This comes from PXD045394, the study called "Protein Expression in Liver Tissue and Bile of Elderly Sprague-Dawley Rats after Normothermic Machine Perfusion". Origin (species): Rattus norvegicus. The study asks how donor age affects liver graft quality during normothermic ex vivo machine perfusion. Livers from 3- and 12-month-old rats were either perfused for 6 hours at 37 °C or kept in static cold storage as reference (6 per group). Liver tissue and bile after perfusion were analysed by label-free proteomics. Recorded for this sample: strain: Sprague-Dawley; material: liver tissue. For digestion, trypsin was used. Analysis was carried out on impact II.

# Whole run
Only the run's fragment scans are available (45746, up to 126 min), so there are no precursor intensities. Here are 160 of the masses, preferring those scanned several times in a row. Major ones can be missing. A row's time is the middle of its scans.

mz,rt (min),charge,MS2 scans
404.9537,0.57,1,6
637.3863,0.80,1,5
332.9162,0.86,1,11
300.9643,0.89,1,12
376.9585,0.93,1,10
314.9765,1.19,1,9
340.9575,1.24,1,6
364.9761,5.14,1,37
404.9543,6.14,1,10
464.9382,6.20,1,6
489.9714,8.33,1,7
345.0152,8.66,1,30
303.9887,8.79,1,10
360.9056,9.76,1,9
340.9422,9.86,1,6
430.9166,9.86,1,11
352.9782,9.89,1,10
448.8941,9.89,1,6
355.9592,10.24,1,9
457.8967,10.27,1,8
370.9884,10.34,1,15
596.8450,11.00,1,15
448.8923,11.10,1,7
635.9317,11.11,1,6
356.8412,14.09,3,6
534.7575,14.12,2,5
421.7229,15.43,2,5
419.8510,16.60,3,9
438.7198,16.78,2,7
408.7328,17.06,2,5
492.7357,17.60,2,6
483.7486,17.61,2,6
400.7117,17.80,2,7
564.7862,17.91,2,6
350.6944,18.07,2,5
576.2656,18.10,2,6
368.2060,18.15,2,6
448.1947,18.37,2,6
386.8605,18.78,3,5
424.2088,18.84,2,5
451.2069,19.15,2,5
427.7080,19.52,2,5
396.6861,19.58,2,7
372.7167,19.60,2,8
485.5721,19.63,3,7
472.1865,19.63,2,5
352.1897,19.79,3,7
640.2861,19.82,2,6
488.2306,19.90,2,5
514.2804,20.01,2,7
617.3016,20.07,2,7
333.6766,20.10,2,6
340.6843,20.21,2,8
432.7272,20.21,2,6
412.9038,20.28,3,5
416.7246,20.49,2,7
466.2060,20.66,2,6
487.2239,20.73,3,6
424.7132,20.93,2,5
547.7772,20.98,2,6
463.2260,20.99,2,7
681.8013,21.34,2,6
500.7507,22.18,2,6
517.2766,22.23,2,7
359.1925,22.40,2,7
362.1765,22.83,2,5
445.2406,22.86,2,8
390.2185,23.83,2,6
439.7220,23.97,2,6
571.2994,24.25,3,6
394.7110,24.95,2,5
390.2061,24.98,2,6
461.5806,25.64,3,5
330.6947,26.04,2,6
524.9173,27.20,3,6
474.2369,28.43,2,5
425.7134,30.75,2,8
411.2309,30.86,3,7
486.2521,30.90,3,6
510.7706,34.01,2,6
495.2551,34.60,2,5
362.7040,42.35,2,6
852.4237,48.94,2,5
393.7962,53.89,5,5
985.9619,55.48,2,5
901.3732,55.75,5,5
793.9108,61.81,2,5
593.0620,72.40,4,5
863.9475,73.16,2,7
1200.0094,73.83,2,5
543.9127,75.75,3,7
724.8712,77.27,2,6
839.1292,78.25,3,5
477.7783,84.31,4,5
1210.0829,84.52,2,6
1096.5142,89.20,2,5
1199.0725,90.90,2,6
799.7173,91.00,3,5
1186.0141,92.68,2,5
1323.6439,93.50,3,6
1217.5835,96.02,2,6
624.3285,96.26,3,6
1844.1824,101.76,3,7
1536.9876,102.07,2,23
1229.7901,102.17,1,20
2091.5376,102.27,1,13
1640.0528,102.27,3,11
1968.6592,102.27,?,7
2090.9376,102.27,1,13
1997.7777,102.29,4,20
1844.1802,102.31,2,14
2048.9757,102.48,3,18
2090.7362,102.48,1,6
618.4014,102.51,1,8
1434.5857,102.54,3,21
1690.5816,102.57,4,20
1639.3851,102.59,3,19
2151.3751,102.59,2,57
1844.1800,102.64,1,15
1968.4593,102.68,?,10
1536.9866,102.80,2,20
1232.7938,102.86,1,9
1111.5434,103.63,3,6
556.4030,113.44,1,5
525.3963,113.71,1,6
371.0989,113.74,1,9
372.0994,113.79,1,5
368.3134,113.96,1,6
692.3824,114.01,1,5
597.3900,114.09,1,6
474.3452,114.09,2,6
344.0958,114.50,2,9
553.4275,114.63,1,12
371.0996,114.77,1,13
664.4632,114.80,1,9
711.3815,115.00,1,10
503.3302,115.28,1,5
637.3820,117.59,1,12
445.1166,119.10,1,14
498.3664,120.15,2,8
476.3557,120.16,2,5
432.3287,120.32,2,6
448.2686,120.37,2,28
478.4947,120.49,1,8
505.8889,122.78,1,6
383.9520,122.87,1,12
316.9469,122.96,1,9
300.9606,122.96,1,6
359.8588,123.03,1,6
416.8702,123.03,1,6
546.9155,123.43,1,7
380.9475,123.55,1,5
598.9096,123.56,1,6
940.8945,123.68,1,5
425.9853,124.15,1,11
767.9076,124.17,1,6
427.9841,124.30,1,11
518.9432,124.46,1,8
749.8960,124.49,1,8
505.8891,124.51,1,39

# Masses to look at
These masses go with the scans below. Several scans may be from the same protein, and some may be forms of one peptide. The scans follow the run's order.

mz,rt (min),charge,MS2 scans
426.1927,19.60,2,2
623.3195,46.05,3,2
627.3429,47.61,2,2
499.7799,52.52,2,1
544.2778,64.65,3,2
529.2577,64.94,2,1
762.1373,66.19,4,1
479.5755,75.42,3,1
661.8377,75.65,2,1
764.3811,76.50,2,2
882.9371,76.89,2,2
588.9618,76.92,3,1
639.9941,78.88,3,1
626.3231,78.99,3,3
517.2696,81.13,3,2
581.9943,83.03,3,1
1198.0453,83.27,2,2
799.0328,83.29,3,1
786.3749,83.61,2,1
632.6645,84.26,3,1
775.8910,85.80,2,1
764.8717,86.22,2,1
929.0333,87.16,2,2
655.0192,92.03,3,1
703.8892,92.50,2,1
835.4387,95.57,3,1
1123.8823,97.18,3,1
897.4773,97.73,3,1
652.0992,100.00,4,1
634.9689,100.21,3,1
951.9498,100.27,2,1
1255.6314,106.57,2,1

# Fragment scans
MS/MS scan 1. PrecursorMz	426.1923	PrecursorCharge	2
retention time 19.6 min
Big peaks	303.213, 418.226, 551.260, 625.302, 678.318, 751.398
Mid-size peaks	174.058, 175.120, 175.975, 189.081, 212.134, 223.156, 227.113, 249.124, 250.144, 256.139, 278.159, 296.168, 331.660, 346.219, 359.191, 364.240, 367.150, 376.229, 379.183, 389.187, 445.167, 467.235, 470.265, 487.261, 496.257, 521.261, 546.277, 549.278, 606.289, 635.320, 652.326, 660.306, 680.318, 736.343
Matched peaks: 175.120 (y1 +R), 418.226 (y3 +GW), 546.277 (y4 +Q)
Putative IDs: {"SSMQGWR": 0.50}
Protein: Protein phosphatase 1A (Ppm1a, P20650) (or a close relative), if the peptide is right

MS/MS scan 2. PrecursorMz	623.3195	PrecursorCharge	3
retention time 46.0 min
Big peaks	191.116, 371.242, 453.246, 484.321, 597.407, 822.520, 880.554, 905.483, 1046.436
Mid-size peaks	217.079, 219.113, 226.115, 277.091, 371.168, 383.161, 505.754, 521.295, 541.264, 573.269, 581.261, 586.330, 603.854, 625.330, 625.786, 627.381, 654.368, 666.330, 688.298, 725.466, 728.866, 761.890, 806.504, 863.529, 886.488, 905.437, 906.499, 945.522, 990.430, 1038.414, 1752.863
Matched peaks: 371.242 (y3 +PVR), 484.321 (y4 +L), 597.407 (y5 +L), 725.466 (y6 +Q), 822.520 (y7 +P), 1046.436 (b10)
Putative IDs: {"VDDERSEASGPQLLPVR": 0.90}
Protein: NAD kinase 2, mitochondrial (Nadk2, Q1HCL7)

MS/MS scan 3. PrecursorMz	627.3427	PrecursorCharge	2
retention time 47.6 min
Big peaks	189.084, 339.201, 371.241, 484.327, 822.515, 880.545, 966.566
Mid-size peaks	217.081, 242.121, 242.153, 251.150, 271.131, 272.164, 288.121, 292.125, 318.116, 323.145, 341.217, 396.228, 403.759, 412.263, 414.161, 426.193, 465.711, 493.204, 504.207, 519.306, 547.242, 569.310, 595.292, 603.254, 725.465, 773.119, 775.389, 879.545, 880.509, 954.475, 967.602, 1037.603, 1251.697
Against scan 2, this peptide measures about 614.27 Da lighter. Shared peaks include scan 2's y3, y4, y6 and y7.
Matched peaks: 371.241 (y3 +PVR), 484.327 (y4 +L), 725.465 (y6 +QL), 822.515 (y7 +P), 879.545 (y8 +G), 966.566 (y9 +S), 1037.603 (y10 +A), 519.306 (y10++), 217.081 (b2 +SE), 288.121 (b3 +A), 414.161 (b5-H2O), 189.084 (a2), 339.201 (int. PQL)
Putative IDs: {"SEASGPQLLPVR": 0.99}
Protein: NAD kinase 2, mitochondrial (Nadk2, Q1HCL7)

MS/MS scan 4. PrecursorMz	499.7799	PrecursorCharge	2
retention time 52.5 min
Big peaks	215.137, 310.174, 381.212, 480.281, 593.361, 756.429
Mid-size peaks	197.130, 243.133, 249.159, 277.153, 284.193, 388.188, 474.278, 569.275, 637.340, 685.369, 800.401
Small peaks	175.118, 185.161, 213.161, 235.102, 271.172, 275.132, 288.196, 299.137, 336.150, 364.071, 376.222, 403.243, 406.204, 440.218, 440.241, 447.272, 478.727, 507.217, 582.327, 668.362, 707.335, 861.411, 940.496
Matched peaks: 310.174 (y2 +YK), 381.212 (y3 +A), 480.281 (y4 +V), 593.361 (y5 +L), 756.429 (y6 +Y), 243.133 (b2 +EL), 406.204 (b3 +Y), 388.188 (b3-H2O), 215.137 (a2), 249.159 (int. LY-CO), 277.153 (int. LY), 376.222 (int. YLV)
Putative IDs: {"ELYLVAYK": 0.99}
Protein: Major urinary protein (P02761)

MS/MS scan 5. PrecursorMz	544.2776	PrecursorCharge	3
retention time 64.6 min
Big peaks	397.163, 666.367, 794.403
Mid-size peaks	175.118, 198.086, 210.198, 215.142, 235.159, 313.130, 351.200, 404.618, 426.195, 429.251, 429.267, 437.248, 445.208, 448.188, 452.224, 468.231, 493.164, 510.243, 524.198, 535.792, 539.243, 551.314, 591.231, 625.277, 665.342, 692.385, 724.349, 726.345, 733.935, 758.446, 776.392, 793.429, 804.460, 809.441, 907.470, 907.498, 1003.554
Matched peaks: 351.200 (y3 +GFK), 551.314 (y5 +SL), 794.403 (y7 +EN), 907.498 (y8 +L), 397.163 (b3 +MQH), 510.243 (b4 +I), 625.277 (b5 +D), 724.349 (b6 +V), 776.392 (y7-H2O)
Putative IDs: {"MQHIDVLENSLGFK": 0.99}
Protein: Major urinary protein (P02761)

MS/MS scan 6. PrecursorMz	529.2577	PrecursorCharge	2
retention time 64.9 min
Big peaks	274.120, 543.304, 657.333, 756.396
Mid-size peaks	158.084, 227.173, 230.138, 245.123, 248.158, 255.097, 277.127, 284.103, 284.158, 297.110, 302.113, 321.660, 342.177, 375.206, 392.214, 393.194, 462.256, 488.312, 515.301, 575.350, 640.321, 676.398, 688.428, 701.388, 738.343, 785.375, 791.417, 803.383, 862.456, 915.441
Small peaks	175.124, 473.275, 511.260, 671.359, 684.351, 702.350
Matched peaks: 657.333 (y5), 756.396 (y6 +V), 302.113 (b2 +DW), 640.321 (y5-NH3), 284.103 (b2-H2O), 274.120 (a2)
Putative IDs: {"DWVTFYAR": 0.90}
Protein: protein-ribulosamine 3-kinase (Fn3krp, F7F739)

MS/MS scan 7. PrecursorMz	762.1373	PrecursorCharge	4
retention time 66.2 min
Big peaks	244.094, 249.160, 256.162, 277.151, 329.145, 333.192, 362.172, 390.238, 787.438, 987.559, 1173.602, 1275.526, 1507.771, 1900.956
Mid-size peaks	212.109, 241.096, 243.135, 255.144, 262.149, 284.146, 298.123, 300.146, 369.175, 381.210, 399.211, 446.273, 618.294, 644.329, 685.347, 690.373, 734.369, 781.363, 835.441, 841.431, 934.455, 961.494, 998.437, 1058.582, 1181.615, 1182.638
Matched peaks: 262.149 (y2 +SR), 399.211 (y3 +H), 841.431 (y7), 1900.956 (y16), 277.151 (b2 +LY), 390.238 (b3 +L), 734.369 (b7), 961.494 (b9 +IN), 249.160 (a2), 381.210 (int. PSPV)
Putative IDs: {"LYLEGTGINPSPVDLHEQQLSLNQHSR": 0.90}
Protein: NAD kinase 2, mitochondrial (Nadk2, Q1HCL7)

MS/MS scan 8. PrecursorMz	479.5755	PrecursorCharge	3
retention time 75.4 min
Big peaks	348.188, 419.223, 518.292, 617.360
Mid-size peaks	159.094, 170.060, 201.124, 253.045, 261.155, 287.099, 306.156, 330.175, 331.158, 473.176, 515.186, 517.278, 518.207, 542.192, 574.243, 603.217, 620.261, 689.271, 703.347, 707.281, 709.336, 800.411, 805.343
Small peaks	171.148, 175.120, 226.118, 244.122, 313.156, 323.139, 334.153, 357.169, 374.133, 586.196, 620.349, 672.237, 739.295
Matched peaks: 261.155 (y2 +NK), 348.188 (y3 +S), 419.223 (y4 +A), 518.292 (y5 +V), 617.360 (y6 +V), 287.099 (b3 +NGD), 473.176 (b4 +W), 707.281 (b6 +FS), 330.175 (y3-H2O), 331.158 (y3-NH3), 603.217 (b5-NH3), 689.271 (b6-H2O), 201.124 (int. SI), 334.153 (int. WF), 159.094 (imm W)
Putative IDs: {"NGDWFSIVVASNK": 0.99}
Protein: Major urinary protein (P02761)

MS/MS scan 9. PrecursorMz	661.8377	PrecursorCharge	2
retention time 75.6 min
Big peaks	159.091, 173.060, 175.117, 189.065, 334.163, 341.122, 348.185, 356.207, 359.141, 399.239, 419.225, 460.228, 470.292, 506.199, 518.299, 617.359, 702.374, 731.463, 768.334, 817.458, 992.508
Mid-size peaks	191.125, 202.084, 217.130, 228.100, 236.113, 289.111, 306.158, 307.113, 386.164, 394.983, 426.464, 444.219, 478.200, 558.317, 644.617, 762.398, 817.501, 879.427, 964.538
Compared with scan 8, this peptide measures about 114.04 Da lighter. Shared peaks include scan 8's y3, y4, y5 and y6. Shifted by that mass: scan 8's b4 to 359.141 (b3 here).
Matched peaks: 348.185 (y3 +SNK), 419.225 (y4 +A), 518.299 (y5 +V), 617.359 (y6 +V), 964.538 (y9 +FSI), 359.141 (b3 +GDW), 506.199 (b4 +F), 341.122 (b3-H2O), 159.091 (imm W)
Putative IDs: {"GDWFSIVVASNK": 0.99}
Protein: Major urinary protein (P02761)

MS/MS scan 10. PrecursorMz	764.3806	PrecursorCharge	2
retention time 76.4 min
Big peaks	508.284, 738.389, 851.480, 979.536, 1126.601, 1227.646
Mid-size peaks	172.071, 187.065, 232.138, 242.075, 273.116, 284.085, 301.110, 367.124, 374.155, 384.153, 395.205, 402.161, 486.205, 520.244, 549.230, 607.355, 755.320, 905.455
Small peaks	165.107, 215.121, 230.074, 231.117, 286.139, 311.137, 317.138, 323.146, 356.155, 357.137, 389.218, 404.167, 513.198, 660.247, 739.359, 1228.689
Matched peaks: 232.138 (y2 +GR), 395.205 (y3 +Y), 508.284 (y4 +L), 607.355 (y5 +V), 738.389 (y6 +M), 851.480 (y7 +L), 979.536 (y8 +Q), 1126.601 (y9 +F), 1227.646 (y10 +T), 172.071 (b2 +NG), 301.110 (b3 +E), 402.161 (b4 +T), 549.230 (b5 +F), 284.085 (b3-NH3), 384.153 (b4-H2O), 273.116 (a3), 231.117 (int. MV), 389.218 (int. FQL)
Putative IDs: {"NGETFQLMVLYGR": 0.99}
Protein: Major urinary protein (P02761)

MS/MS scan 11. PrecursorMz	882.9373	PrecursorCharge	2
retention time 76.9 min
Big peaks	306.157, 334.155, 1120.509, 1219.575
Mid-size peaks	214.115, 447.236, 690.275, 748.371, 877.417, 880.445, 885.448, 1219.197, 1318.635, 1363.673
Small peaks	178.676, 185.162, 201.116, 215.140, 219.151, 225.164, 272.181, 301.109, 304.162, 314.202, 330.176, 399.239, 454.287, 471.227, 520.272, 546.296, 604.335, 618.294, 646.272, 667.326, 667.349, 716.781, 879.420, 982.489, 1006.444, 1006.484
Matched peaks: 748.371 (y7), 877.417 (y8 +E), 1006.444 (y9 +E), 1120.509 (y10 +N), 1219.575 (y11 +V), 1318.635 (y12 +V), 334.155 (b2 +FW), 447.236 (b3 +L), 330.176 (y3-NH3), 306.157 (a2), 399.239 (int. WLV)
Putative IDs: {"FWLVVNEEGNMVTAR": 0.99}
Protein: RCG20363, isoform CRA_a (Mtarc1, A6JGP5)

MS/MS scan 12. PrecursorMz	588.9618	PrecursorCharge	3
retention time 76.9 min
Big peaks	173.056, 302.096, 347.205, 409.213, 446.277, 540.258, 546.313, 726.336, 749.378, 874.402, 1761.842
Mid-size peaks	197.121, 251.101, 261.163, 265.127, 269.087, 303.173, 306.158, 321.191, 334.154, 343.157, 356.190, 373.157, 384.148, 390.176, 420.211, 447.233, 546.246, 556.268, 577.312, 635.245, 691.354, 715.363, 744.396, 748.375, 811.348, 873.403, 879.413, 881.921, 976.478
Same neutral mass as scan 11, in a different charge state and at about the same time. Shared peaks include scan 11's b2, b3 and y7.
Matched peaks: 347.205 (y3 +TAR), 446.277 (y4 +V), 577.312 (y5 +M), 691.354 (y6 +N), 748.375 (y7 +G), 334.154 (b2 +FW), 447.233 (b3 +L), 546.313 (b4 +V), 306.158 (a2)
Putative IDs: {"FWLVVNEEGNMVTAR": 0.99}
Protein: RCG20363, isoform CRA_a (Mtarc1, A6JGP5)

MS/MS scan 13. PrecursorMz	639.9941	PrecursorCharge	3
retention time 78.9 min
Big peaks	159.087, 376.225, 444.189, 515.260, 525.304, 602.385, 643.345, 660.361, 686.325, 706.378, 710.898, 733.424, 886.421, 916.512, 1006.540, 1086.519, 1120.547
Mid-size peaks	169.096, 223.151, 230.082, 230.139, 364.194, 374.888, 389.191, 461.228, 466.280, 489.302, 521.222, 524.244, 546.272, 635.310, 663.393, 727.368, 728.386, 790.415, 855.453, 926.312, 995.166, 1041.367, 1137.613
Matched peaks: 376.225 (y4), 489.302 (y5 +L), 602.385 (y6 +L), 733.424 (y7 +M), 1006.540 (y10 +DGT), 1120.547 (y12 +GG), 444.189 (b4), 727.368 (b7 +VIA), 855.453 (b9 +AG)
Putative IDs: {"WADAVIAAGGDGTMLLAASK": 0.90}
Protein: NAD kinase 2, mitochondrial (Nadk2, Q1HCL7)

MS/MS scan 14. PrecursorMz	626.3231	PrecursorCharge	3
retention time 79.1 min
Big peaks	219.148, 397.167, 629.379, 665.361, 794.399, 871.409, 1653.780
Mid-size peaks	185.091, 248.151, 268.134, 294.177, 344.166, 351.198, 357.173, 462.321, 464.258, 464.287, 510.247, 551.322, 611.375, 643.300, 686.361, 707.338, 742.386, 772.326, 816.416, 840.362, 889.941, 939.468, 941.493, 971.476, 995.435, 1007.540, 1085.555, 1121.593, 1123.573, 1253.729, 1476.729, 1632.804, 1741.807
Relative to scan 5, the neutral mass is about 246.14 Da heavier. The peaks in common include that scan's y3, y5 and y7. Shifted by that mass: that scan's b3 to 643.300 (b5 here), b5 to 871.409 (b7 here).
Matched peaks: 294.177 (y2 +FK), 351.198 (y3 +G), 464.287 (y4 +L), 551.322 (y5 +S), 665.361 (y6 +N), 794.399 (y7 +E), 1121.593 (y10 +DVL), 686.361 (y12++ +HI), 643.300 (b5), 871.409 (b7 +ID), 707.338 (b12++), 219.148 (a2), 357.173 (int. LEN), 510.247 (int. MQHI)
Putative IDs: {"VFMQHIDVLENSLGFK": 0.99}
Protein: Major urinary protein (P02761)

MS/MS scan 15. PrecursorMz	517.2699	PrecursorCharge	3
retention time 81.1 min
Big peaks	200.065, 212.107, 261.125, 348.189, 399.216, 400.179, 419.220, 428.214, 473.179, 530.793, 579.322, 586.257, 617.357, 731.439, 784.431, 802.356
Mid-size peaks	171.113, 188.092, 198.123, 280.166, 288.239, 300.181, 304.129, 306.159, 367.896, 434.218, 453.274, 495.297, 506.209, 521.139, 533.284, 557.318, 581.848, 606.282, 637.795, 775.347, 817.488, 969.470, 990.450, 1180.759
Compared with scan 8, the neutral mass is about 113.08 Da heavier. Recurring here: scan 8's y3, y4 and y6. Moved by the same mass: that scan's b3 to 400.179 (b4 here), b4 to 586.257 (b5 here).
Matched peaks: 348.189 (y3 +SNK), 419.220 (y4 +A), 617.357 (y6 +VV), 400.179 (b4), 586.257 (b5 +W), 300.181 (y6-H2O++)
Putative IDs: {"LNGDWFSIVVASNK": 0.90}
Protein: Major urinary protein (P02761)

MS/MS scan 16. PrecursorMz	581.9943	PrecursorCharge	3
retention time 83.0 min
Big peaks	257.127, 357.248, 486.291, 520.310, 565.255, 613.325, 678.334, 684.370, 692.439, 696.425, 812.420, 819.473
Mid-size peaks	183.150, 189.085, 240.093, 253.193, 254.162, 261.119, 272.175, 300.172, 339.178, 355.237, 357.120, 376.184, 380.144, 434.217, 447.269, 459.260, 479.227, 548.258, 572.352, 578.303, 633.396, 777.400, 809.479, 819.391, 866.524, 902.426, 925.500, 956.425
Matched peaks: 357.248 (y3 +PIK), 520.310 (y4 +Y), 633.396 (y5 +I), 819.473 (y6 +W), 257.127 (b2 +QQ), 613.325 (b6), 684.370 (b7 +A), 812.420 (b8 +Q), 925.500 (b9 +L)
Putative IDs: {"QQVGTVAQLWIYPIK": 0.99}
Protein: RCG20363, isoform CRA_a (Mtarc1, A6JGP5)

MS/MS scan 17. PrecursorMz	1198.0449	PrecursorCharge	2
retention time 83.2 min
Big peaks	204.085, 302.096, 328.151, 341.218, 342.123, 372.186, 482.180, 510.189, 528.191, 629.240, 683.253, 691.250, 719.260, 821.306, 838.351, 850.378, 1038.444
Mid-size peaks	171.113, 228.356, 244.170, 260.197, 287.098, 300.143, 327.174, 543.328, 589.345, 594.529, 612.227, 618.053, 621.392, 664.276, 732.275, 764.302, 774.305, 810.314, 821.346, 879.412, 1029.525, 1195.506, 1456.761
Matched peaks: 260.197 (y2 +LK), 621.392 (y5 +FTI), 1456.761 (y13), 328.151 (b3 +TPE), 629.240 (b6 +DGE), 1038.444 (b9 +YFV), 482.180 (b5-H2O), 774.305 (b7-H2O), 171.113 (a2), 528.191 (int. PEDGE)
Putative IDs: {"TPEDGEYFVEYDGGNTFTILK": 0.90}
Protein: Major urinary protein (P02761)

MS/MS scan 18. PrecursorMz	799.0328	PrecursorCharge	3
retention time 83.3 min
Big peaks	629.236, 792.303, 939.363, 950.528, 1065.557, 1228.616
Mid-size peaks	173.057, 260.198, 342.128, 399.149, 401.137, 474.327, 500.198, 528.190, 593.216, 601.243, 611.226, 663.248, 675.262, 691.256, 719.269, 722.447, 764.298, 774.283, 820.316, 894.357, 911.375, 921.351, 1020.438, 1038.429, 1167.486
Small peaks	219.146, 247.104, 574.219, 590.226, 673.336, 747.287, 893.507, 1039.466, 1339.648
The same neutral mass as scan 17, in a different charge state and at about the same time. The peaks in common include scan 17's b6, b9 and y2.
Matched peaks: 260.198 (y2 +LK), 474.327 (y4 +TI), 722.447 (y6 +TF), 893.507 (y8 +GN), 950.528 (y9 +G), 1065.557 (y10 +D), 1228.616 (y11 +Y), 500.198 (b5), 629.236 (b6 +E), 792.303 (b7 +Y), 939.363 (b8 +F), 1038.429 (b9 +V), 1167.486 (b10 +E), 1339.648 (y12-H2O), 611.226 (b6-H2O), 774.283 (b7-H2O), 921.351 (b8-H2O), 1020.438 (b9-H2O), 601.243 (a6), 911.375 (a8), 173.057 (int. DG), 342.128 (int. PED), 399.149 (int. PEDG), 528.190 (int. PEDGE), 691.256 (int. PEDGEY)
Putative IDs: {"TPEDGEYFVEYDGGNTFTILK": 0.98}
Protein: Major urinary protein (P02761)

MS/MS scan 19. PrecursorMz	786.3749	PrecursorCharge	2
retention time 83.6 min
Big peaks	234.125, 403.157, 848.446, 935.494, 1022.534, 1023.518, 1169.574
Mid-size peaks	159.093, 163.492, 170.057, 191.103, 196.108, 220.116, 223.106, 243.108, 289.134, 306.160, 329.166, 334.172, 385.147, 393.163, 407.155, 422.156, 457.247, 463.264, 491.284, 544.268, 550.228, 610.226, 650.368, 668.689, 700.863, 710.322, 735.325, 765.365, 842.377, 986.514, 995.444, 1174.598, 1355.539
Matched peaks: 848.446 (y7), 935.494 (y8 +S), 1022.534 (y9 +S), 1169.574 (y10 +F), 403.157 (b3 +SEW), 550.228 (b4 +F), 385.147 (b3-H2O), 159.093 (imm W)
Putative IDs: {"SEWFSSGFLNLER": 0.80}
Protein: Malonyl-CoA decarboxylase, mitochondrial (Mlycd, Q920F5), if the peptide is right

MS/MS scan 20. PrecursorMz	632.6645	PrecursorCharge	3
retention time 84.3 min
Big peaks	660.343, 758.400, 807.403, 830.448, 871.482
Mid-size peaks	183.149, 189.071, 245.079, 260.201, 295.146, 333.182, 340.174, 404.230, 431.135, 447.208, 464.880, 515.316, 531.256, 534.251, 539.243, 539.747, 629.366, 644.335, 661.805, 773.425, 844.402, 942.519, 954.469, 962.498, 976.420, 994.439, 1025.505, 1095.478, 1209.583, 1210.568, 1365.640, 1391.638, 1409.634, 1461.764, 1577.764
Matched peaks: 260.201 (y2 +IK), 515.316 (y5 +PGT), 629.366 (y6 +N), 758.400 (y7 +E), 871.482 (y8 +L), 942.519 (y9 +A), 644.335 (b6), 807.403 (b7 +Y), 954.469 (b8 +F), 1025.505 (b9 +A), 183.149 (a2), 531.256 (int. PTFGQ)
Putative IDs: {"LPTFGQYFALENPGTIK": 0.99}
Protein: RCG20363, isoform CRA_a (Mtarc1, A6JGP5)

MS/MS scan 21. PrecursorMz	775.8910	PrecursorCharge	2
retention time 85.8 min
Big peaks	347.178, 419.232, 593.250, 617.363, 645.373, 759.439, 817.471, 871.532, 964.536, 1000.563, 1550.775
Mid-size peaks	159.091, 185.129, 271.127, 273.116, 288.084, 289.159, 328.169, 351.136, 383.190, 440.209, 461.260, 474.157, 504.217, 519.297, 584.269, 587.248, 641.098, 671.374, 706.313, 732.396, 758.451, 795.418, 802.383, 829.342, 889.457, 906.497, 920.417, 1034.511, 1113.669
Relative to scan 8, this peptide measures about 114.06 Da heavier. Shared peaks include scan 8's y4 and y6. Shifted by that mass: that scan's b4 to 587.248 (b5 here).
Matched peaks: 419.232 (y4), 617.363 (y6 +VV), 817.471 (y8 +SI), 964.536 (y9 +F), 587.248 (b5), 288.084 (int. N[+0.9840]GD), 159.091 (imm W)
Putative IDs: {"LN[+0.9840]GDWFSIVVASNK": 0.60}
Protein: Major urinary protein (P02761), if the peptide is right

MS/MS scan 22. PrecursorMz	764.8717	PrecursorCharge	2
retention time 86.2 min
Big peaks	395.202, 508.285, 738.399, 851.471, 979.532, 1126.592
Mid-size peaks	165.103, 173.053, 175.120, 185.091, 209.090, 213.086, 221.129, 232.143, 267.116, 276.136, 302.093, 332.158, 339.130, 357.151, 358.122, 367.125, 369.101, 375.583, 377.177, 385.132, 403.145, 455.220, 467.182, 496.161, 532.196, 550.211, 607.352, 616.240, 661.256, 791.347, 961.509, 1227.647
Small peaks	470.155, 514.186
Compared with scan 10, the neutral mass is about 0.98 Da heavier. The peaks in common include that scan's y3, y4, y5, y6, y7, y8, y9 and y10. Moved by the same mass: scan 10's b2 to 173.053, b3 to 302.093, b4 to 403.145, b5 to 550.211.
Matched peaks: 175.120 (y1 +R), 232.143 (y2 +G), 395.202 (y3 +Y), 508.285 (y4 +L), 607.352 (y5 +V), 738.399 (y6 +M), 851.471 (y7 +L), 979.532 (y8 +Q), 1126.592 (y9 +F), 1227.647 (y10 +T), 173.053 (b2 +N[+0.9840]G), 302.093 (b3 +E), 403.145 (b4 +T), 550.211 (b5 +F), 791.347 (b7 +QL), 385.132 (b4-H2O), 532.196 (b5-H2O), 661.256 (b6-NH3), 377.177 (int. TFQ)
Putative IDs: {"N[+0.9840]GETFQLMVLYGR": 0.99}
Protein: Major urinary protein (P02761)

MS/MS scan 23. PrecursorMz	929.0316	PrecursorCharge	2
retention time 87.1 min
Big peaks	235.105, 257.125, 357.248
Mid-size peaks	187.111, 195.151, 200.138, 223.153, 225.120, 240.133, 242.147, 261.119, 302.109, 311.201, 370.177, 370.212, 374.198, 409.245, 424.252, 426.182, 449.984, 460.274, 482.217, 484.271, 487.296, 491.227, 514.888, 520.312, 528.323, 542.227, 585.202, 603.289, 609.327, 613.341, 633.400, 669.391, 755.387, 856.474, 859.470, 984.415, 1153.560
Relative to scan 16, this peptide measures about 113.09 Da heavier. The peaks in common include scan 16's y3, y4 and y5. Shifted by that mass: that scan's b2 to 370.212 (b3 here).
Matched peaks: 357.248 (y3 +PIK), 520.312 (y4 +Y), 633.400 (y5 +I), 242.147 (b2 +LQ), 370.212 (b3 +Q), 225.120 (b2-NH3), 609.327 (b6-H2O)
Putative IDs: {"LQQVGTVAQLWIYPIK": 0.90}
Protein: RCG20363, isoform CRA_a (Mtarc1, A6JGP5)

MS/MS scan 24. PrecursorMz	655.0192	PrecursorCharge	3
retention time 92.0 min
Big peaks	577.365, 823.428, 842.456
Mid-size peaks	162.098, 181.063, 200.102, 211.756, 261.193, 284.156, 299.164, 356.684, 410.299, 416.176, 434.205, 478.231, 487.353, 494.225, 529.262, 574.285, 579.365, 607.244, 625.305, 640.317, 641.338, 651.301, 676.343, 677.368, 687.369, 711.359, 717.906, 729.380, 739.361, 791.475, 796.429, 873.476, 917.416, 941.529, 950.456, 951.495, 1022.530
Matched peaks: 823.428 (y7), 951.495 (y8 +Q), 1022.530 (y9 +A), 717.906 (y13++), 416.176 (b4), 529.262 (b5 +I), 729.380 (b7 +LS), 842.456 (b8 +L), 941.529 (b9 +V), 711.359 (b7-H2O)
Putative IDs: {"ASEQILSLVAQFQSNSKL": 0.90}
Protein: Malonyl-CoA decarboxylase, mitochondrial (Mlycd, Q920F5)

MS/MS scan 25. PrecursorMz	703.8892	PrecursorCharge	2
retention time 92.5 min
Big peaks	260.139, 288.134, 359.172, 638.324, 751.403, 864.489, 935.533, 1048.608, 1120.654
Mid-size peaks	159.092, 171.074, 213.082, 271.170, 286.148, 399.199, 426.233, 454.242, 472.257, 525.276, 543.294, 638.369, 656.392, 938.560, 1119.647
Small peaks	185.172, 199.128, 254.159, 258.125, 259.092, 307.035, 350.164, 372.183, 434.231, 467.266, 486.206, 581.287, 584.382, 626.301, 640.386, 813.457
Matched peaks: 434.231 (y4), 638.324 (y6 +GF), 751.403 (y7 +L), 864.489 (y8 +L), 935.533 (y9 +A), 1048.608 (y10 +L), 1119.647 (y11 +A), 288.134 (b2 +TW), 359.172 (b3 +A), 472.257 (b4 +L), 543.294 (b5 +A), 454.242 (b4-H2O), 525.276 (b5-H2O), 638.369 (b6-H2O), 260.139 (a2), 258.125 (int. WA), 159.092 (imm W)
Putative IDs: {"TWALALLGFSATR": 0.99}
Protein: RCG20363, isoform CRA_a (Mtarc1, A6JGP5)

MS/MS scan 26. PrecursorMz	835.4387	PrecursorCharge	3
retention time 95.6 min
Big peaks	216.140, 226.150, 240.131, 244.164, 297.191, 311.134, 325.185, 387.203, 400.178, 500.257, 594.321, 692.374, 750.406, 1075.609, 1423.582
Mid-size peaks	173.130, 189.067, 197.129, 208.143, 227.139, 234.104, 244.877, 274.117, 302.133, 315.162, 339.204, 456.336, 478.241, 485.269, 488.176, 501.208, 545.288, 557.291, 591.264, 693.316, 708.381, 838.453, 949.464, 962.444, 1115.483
Matched peaks: 244.164 (y2 +PK), 325.185 (b4), 227.139 (y2-NH3), 297.191 (a4)
Putative IDs: {"GPVAPAFALWDGELLTHSGLEVPK": 0.60}
Protein: SPRY domain-containing protein 4 (Spryd4, Q4FZT8), if the peptide is right

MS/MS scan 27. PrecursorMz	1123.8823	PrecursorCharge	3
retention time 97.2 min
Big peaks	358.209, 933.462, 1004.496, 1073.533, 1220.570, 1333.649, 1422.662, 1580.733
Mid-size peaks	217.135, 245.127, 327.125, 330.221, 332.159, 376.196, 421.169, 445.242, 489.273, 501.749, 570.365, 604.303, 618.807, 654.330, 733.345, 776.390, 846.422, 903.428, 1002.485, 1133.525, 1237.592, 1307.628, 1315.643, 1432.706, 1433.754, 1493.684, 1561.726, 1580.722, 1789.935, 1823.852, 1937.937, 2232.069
Matched peaks: 376.196 (y3 +NSR), 489.273 (y4 +L), 604.303 (y5 +D), 733.345 (y6 +E), 846.422 (y7 +L), 933.462 (y8 +S), 1004.496 (y9 +A), 1133.525 (y10 +E), 1220.570 (y11 +S), 1333.649 (y12 +L), 1432.706 (y13 +V), 1789.935 (y16 +PFL), 903.428 (b8), 1002.485 (b9 +V), 501.749 (b9++), 1073.533 (b10 +A), 618.807 (b11++ +Y), 1307.628 (b12 +A), 654.330 (b12++), 1422.662 (b13 +D), 1493.684 (b14 +A), 1580.733 (b15 +S), 1937.937 (b18 +PFL), 245.127 (y2-NH3), 1315.643 (y12-H2O), 332.159 (int. SPF), 358.209 (int. PFL), 421.169 (int. AYAD), 445.242 (int. SPFL), 570.365 (int. PFLVL)
Putative IDs: {"ASFRPTDQVAYADASPFLVLSEASLEDLNSR": 0.99}
Protein: RCG20363, isoform CRA_a (Mtarc1, A6JGP5)

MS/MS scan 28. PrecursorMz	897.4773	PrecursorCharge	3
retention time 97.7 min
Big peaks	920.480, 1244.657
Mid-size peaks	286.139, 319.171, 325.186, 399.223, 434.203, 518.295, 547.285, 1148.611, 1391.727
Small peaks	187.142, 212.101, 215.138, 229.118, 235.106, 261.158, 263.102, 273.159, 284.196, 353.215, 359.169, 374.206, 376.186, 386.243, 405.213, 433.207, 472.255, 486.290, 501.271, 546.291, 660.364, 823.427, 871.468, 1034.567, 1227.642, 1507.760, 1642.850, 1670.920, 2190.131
Matched peaks: -
Putative IDs: no confident match

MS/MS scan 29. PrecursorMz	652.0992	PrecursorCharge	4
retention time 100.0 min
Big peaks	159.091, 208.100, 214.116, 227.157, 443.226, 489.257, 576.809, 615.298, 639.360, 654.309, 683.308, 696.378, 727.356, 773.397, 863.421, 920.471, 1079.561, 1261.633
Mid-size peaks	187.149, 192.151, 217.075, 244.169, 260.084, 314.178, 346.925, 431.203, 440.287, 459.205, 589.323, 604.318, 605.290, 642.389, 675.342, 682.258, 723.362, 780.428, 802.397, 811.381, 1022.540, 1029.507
Matched peaks: 244.169 (y2 +PK), 727.356 (y6), 1022.540 (y9 +PVV), 1079.561 (y10 +G), 696.378 (y13++ +LQA), 639.360 (b6), 1261.633 (y12-NH3), 159.091 (imm W)
Putative IDs: {"VSEPLLWELFLQAGPVVNTHMPK": 0.90}
Protein: Splicing factor 3B subunit 4 (Sf3b4, Q6AYL5)

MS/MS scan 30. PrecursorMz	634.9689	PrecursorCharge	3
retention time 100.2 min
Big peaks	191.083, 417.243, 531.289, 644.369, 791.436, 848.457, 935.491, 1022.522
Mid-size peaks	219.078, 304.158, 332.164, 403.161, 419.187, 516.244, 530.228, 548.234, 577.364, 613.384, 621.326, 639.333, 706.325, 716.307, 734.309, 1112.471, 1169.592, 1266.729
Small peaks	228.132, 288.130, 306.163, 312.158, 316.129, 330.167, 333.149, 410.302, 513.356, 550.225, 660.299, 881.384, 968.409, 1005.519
Matched peaks: 304.158 (y2 +ER), 417.243 (y3 +L), 531.289 (y4 +N), 644.369 (y5 +L), 791.436 (y6 +F), 848.457 (y7 +G), 935.491 (y8 +S), 1022.522 (y9 +S), 1169.592 (y10 +F), 219.078 (b2 +SM), 332.164 (b3 +L), 419.187 (b4 +S), 548.234 (b5 +E), 734.309 (b6 +W), 881.384 (b7 +F), 968.409 (b8 +S), 1112.471 (b10 +SG), 530.228 (b5-H2O), 716.307 (b6-H2O), 191.083 (a2), 228.132 (int. LN), 288.130 (int. EW-CO), 316.129 (int. EW), 403.161 (int. SEW), 516.244 (int. LSEW), 550.225 (int. SEWF)
Putative IDs: {"SMLSEWFSSGFLNLER": 0.99}
Protein: Malonyl-CoA decarboxylase, mitochondrial (Mlycd, Q920F5)

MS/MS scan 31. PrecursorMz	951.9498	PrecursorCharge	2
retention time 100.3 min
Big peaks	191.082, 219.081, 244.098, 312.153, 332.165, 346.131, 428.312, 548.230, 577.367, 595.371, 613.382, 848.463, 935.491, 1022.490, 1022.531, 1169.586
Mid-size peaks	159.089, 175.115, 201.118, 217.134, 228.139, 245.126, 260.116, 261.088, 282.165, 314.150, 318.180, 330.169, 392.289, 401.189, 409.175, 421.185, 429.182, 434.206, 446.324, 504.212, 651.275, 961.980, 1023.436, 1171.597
The same neutral mass as scan 30, in a different charge state and at about the same time. Shared peaks include scan 30's b2, b3, b5, y7, y8, y9 and y10.
Matched peaks: 848.463 (y7), 935.491 (y8 +S), 1022.531 (y9 +S), 1169.586 (y10 +F), 219.081 (b2 +SM), 332.165 (b3 +L), 548.230 (b5 +SE), 314.150 (b3-H2O), 401.189 (b4-H2O), 191.082 (a2), 312.153 (int. LSE-H2O), 318.180 (int. GFL), 330.169 (int. LSE), 421.185 (int. WFS), 159.089 (imm W)
Putative IDs: {"SMLSEWFSSGFLNLER": 0.90}
Protein: Malonyl-CoA decarboxylase, mitochondrial (Mlycd, Q920F5)

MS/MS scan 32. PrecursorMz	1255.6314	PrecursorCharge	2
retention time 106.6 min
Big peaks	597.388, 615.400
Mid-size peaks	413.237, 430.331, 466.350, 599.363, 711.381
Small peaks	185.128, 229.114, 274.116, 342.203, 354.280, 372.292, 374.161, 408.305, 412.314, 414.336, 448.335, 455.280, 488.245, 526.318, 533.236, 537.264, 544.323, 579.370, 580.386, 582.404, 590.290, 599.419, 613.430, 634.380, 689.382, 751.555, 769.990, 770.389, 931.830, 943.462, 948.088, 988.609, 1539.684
Matched peaks: 342.203 (b3 +IDL), 455.280 (b4 +I), 526.318 (b5 +A)
Putative IDs: {"IDLIAIADFAAGAMENWGLVTYR": 0.60}
Protein: Aminopeptidase (Npepps, F1M9V7), if the peptide is right

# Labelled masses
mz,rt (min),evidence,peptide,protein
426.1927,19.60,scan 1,SSMQGWR (uncertain),"Ppm1a (or a close relative), if the peptide is right"
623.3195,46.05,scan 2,VDDERSEASGPQLLPVR,Nadk2
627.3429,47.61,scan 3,SEASGPQLLPVR,Nadk2
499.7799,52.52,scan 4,ELYLVAYK,Major urinary protein (P02761)
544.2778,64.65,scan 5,MQHIDVLENSLGFK,Major urinary protein (P02761)
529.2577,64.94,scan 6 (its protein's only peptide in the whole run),DWVTFYAR,Fn3krp (rests on one peptide)
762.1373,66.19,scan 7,LYLEGTGINPSPVDLHEQQLSLNQHSR,Nadk2
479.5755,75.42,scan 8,NGDWFSIVVASNK,Major urinary protein (P02761)
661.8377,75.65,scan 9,GDWFSIVVASNK,Major urinary protein (P02761)
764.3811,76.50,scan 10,NGETFQLMVLYGR,Major urinary protein (P02761)
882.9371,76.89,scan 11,FWLVVNEEGNMVTAR,Mtarc1
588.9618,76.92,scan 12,FWLVVNEEGNMVTAR,Mtarc1
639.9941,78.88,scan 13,WADAVIAAGGDGTMLLAASK,Nadk2
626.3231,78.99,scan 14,VFMQHIDVLENSLGFK,Major urinary protein (P02761)
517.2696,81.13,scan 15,LNGDWFSIVVASNK,Major urinary protein (P02761)
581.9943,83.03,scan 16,QQVGTVAQLWIYPIK,Mtarc1
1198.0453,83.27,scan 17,TPEDGEYFVEYDGGNTFTILK,Major urinary protein (P02761)
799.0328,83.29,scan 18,TPEDGEYFVEYDGGNTFTILK,Major urinary protein (P02761)
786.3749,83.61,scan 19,SEWFSSGFLNLER (uncertain),"Mlycd, if the peptide is right"
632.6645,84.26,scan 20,LPTFGQYFALENPGTIK,Mtarc1
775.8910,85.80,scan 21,LN[+0.9840]GDWFSIVVASNK (uncertain),"Major urinary protein (P02761), if the peptide is right"
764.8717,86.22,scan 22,N[+0.9840]GETFQLMVLYGR,Major urinary protein (P02761)
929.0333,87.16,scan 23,LQQVGTVAQLWIYPIK,Mtarc1
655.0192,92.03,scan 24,ASEQILSLVAQFQSNSKL,Mlycd
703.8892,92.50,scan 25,TWALALLGFSATR,Mtarc1
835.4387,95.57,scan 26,GPVAPAFALWDGELLTHSGLEVPK (uncertain),"Spryd4, if the peptide is right"
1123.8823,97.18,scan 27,ASFRPTDQVAYADASPFLVLSEASLEDLNSR,Mtarc1
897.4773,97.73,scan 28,unknown,-
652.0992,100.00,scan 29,VSEPLLWELFLQAGPVVNTHMPK,Sf3b4
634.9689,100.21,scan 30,SMLSEWFSSGFLNLER,Mlycd
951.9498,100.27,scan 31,SMLSEWFSSGFLNLER,Mlycd
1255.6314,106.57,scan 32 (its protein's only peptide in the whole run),IDLIAIADFAAGAMENWGLVTYR (uncertain),"Npepps, if the peptide is right (rests on one peptide)"

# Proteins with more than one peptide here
- Scans 2, 3, 7 and 13: 4 peptides of NAD kinase 2, mitochondrial (Nadk2, Q1HCL7). These scans cover residues 134-153, 207-233 and 240-256 of its 425 residues.
- Scans 4, 5, 8, 9, 10, 14, 15, 17, 18 and 22: 8 peptides of Major urinary protein (P02761). These scans cover residues 34-47, 59-74, 85-113 and 129-141 of its 181 residues. Scan 21 may belong here too.
- Scans 11, 12, 16, 20, 23, 25 and 27: 6 peptides of RCG20363, isoform CRA_a (Mtarc1, A6JGP5). These scans cover residues 5-17, 55-70, 96-110, 200-230 and 314-330 of its 339 residues.
- Scans 24, 30 and 31: 2 peptides of Malonyl-CoA decarboxylase, mitochondrial (Mlycd, Q920F5). These scans cover residues 183-198 and 475-492 of its 492 residues. Scan 19 may belong here too.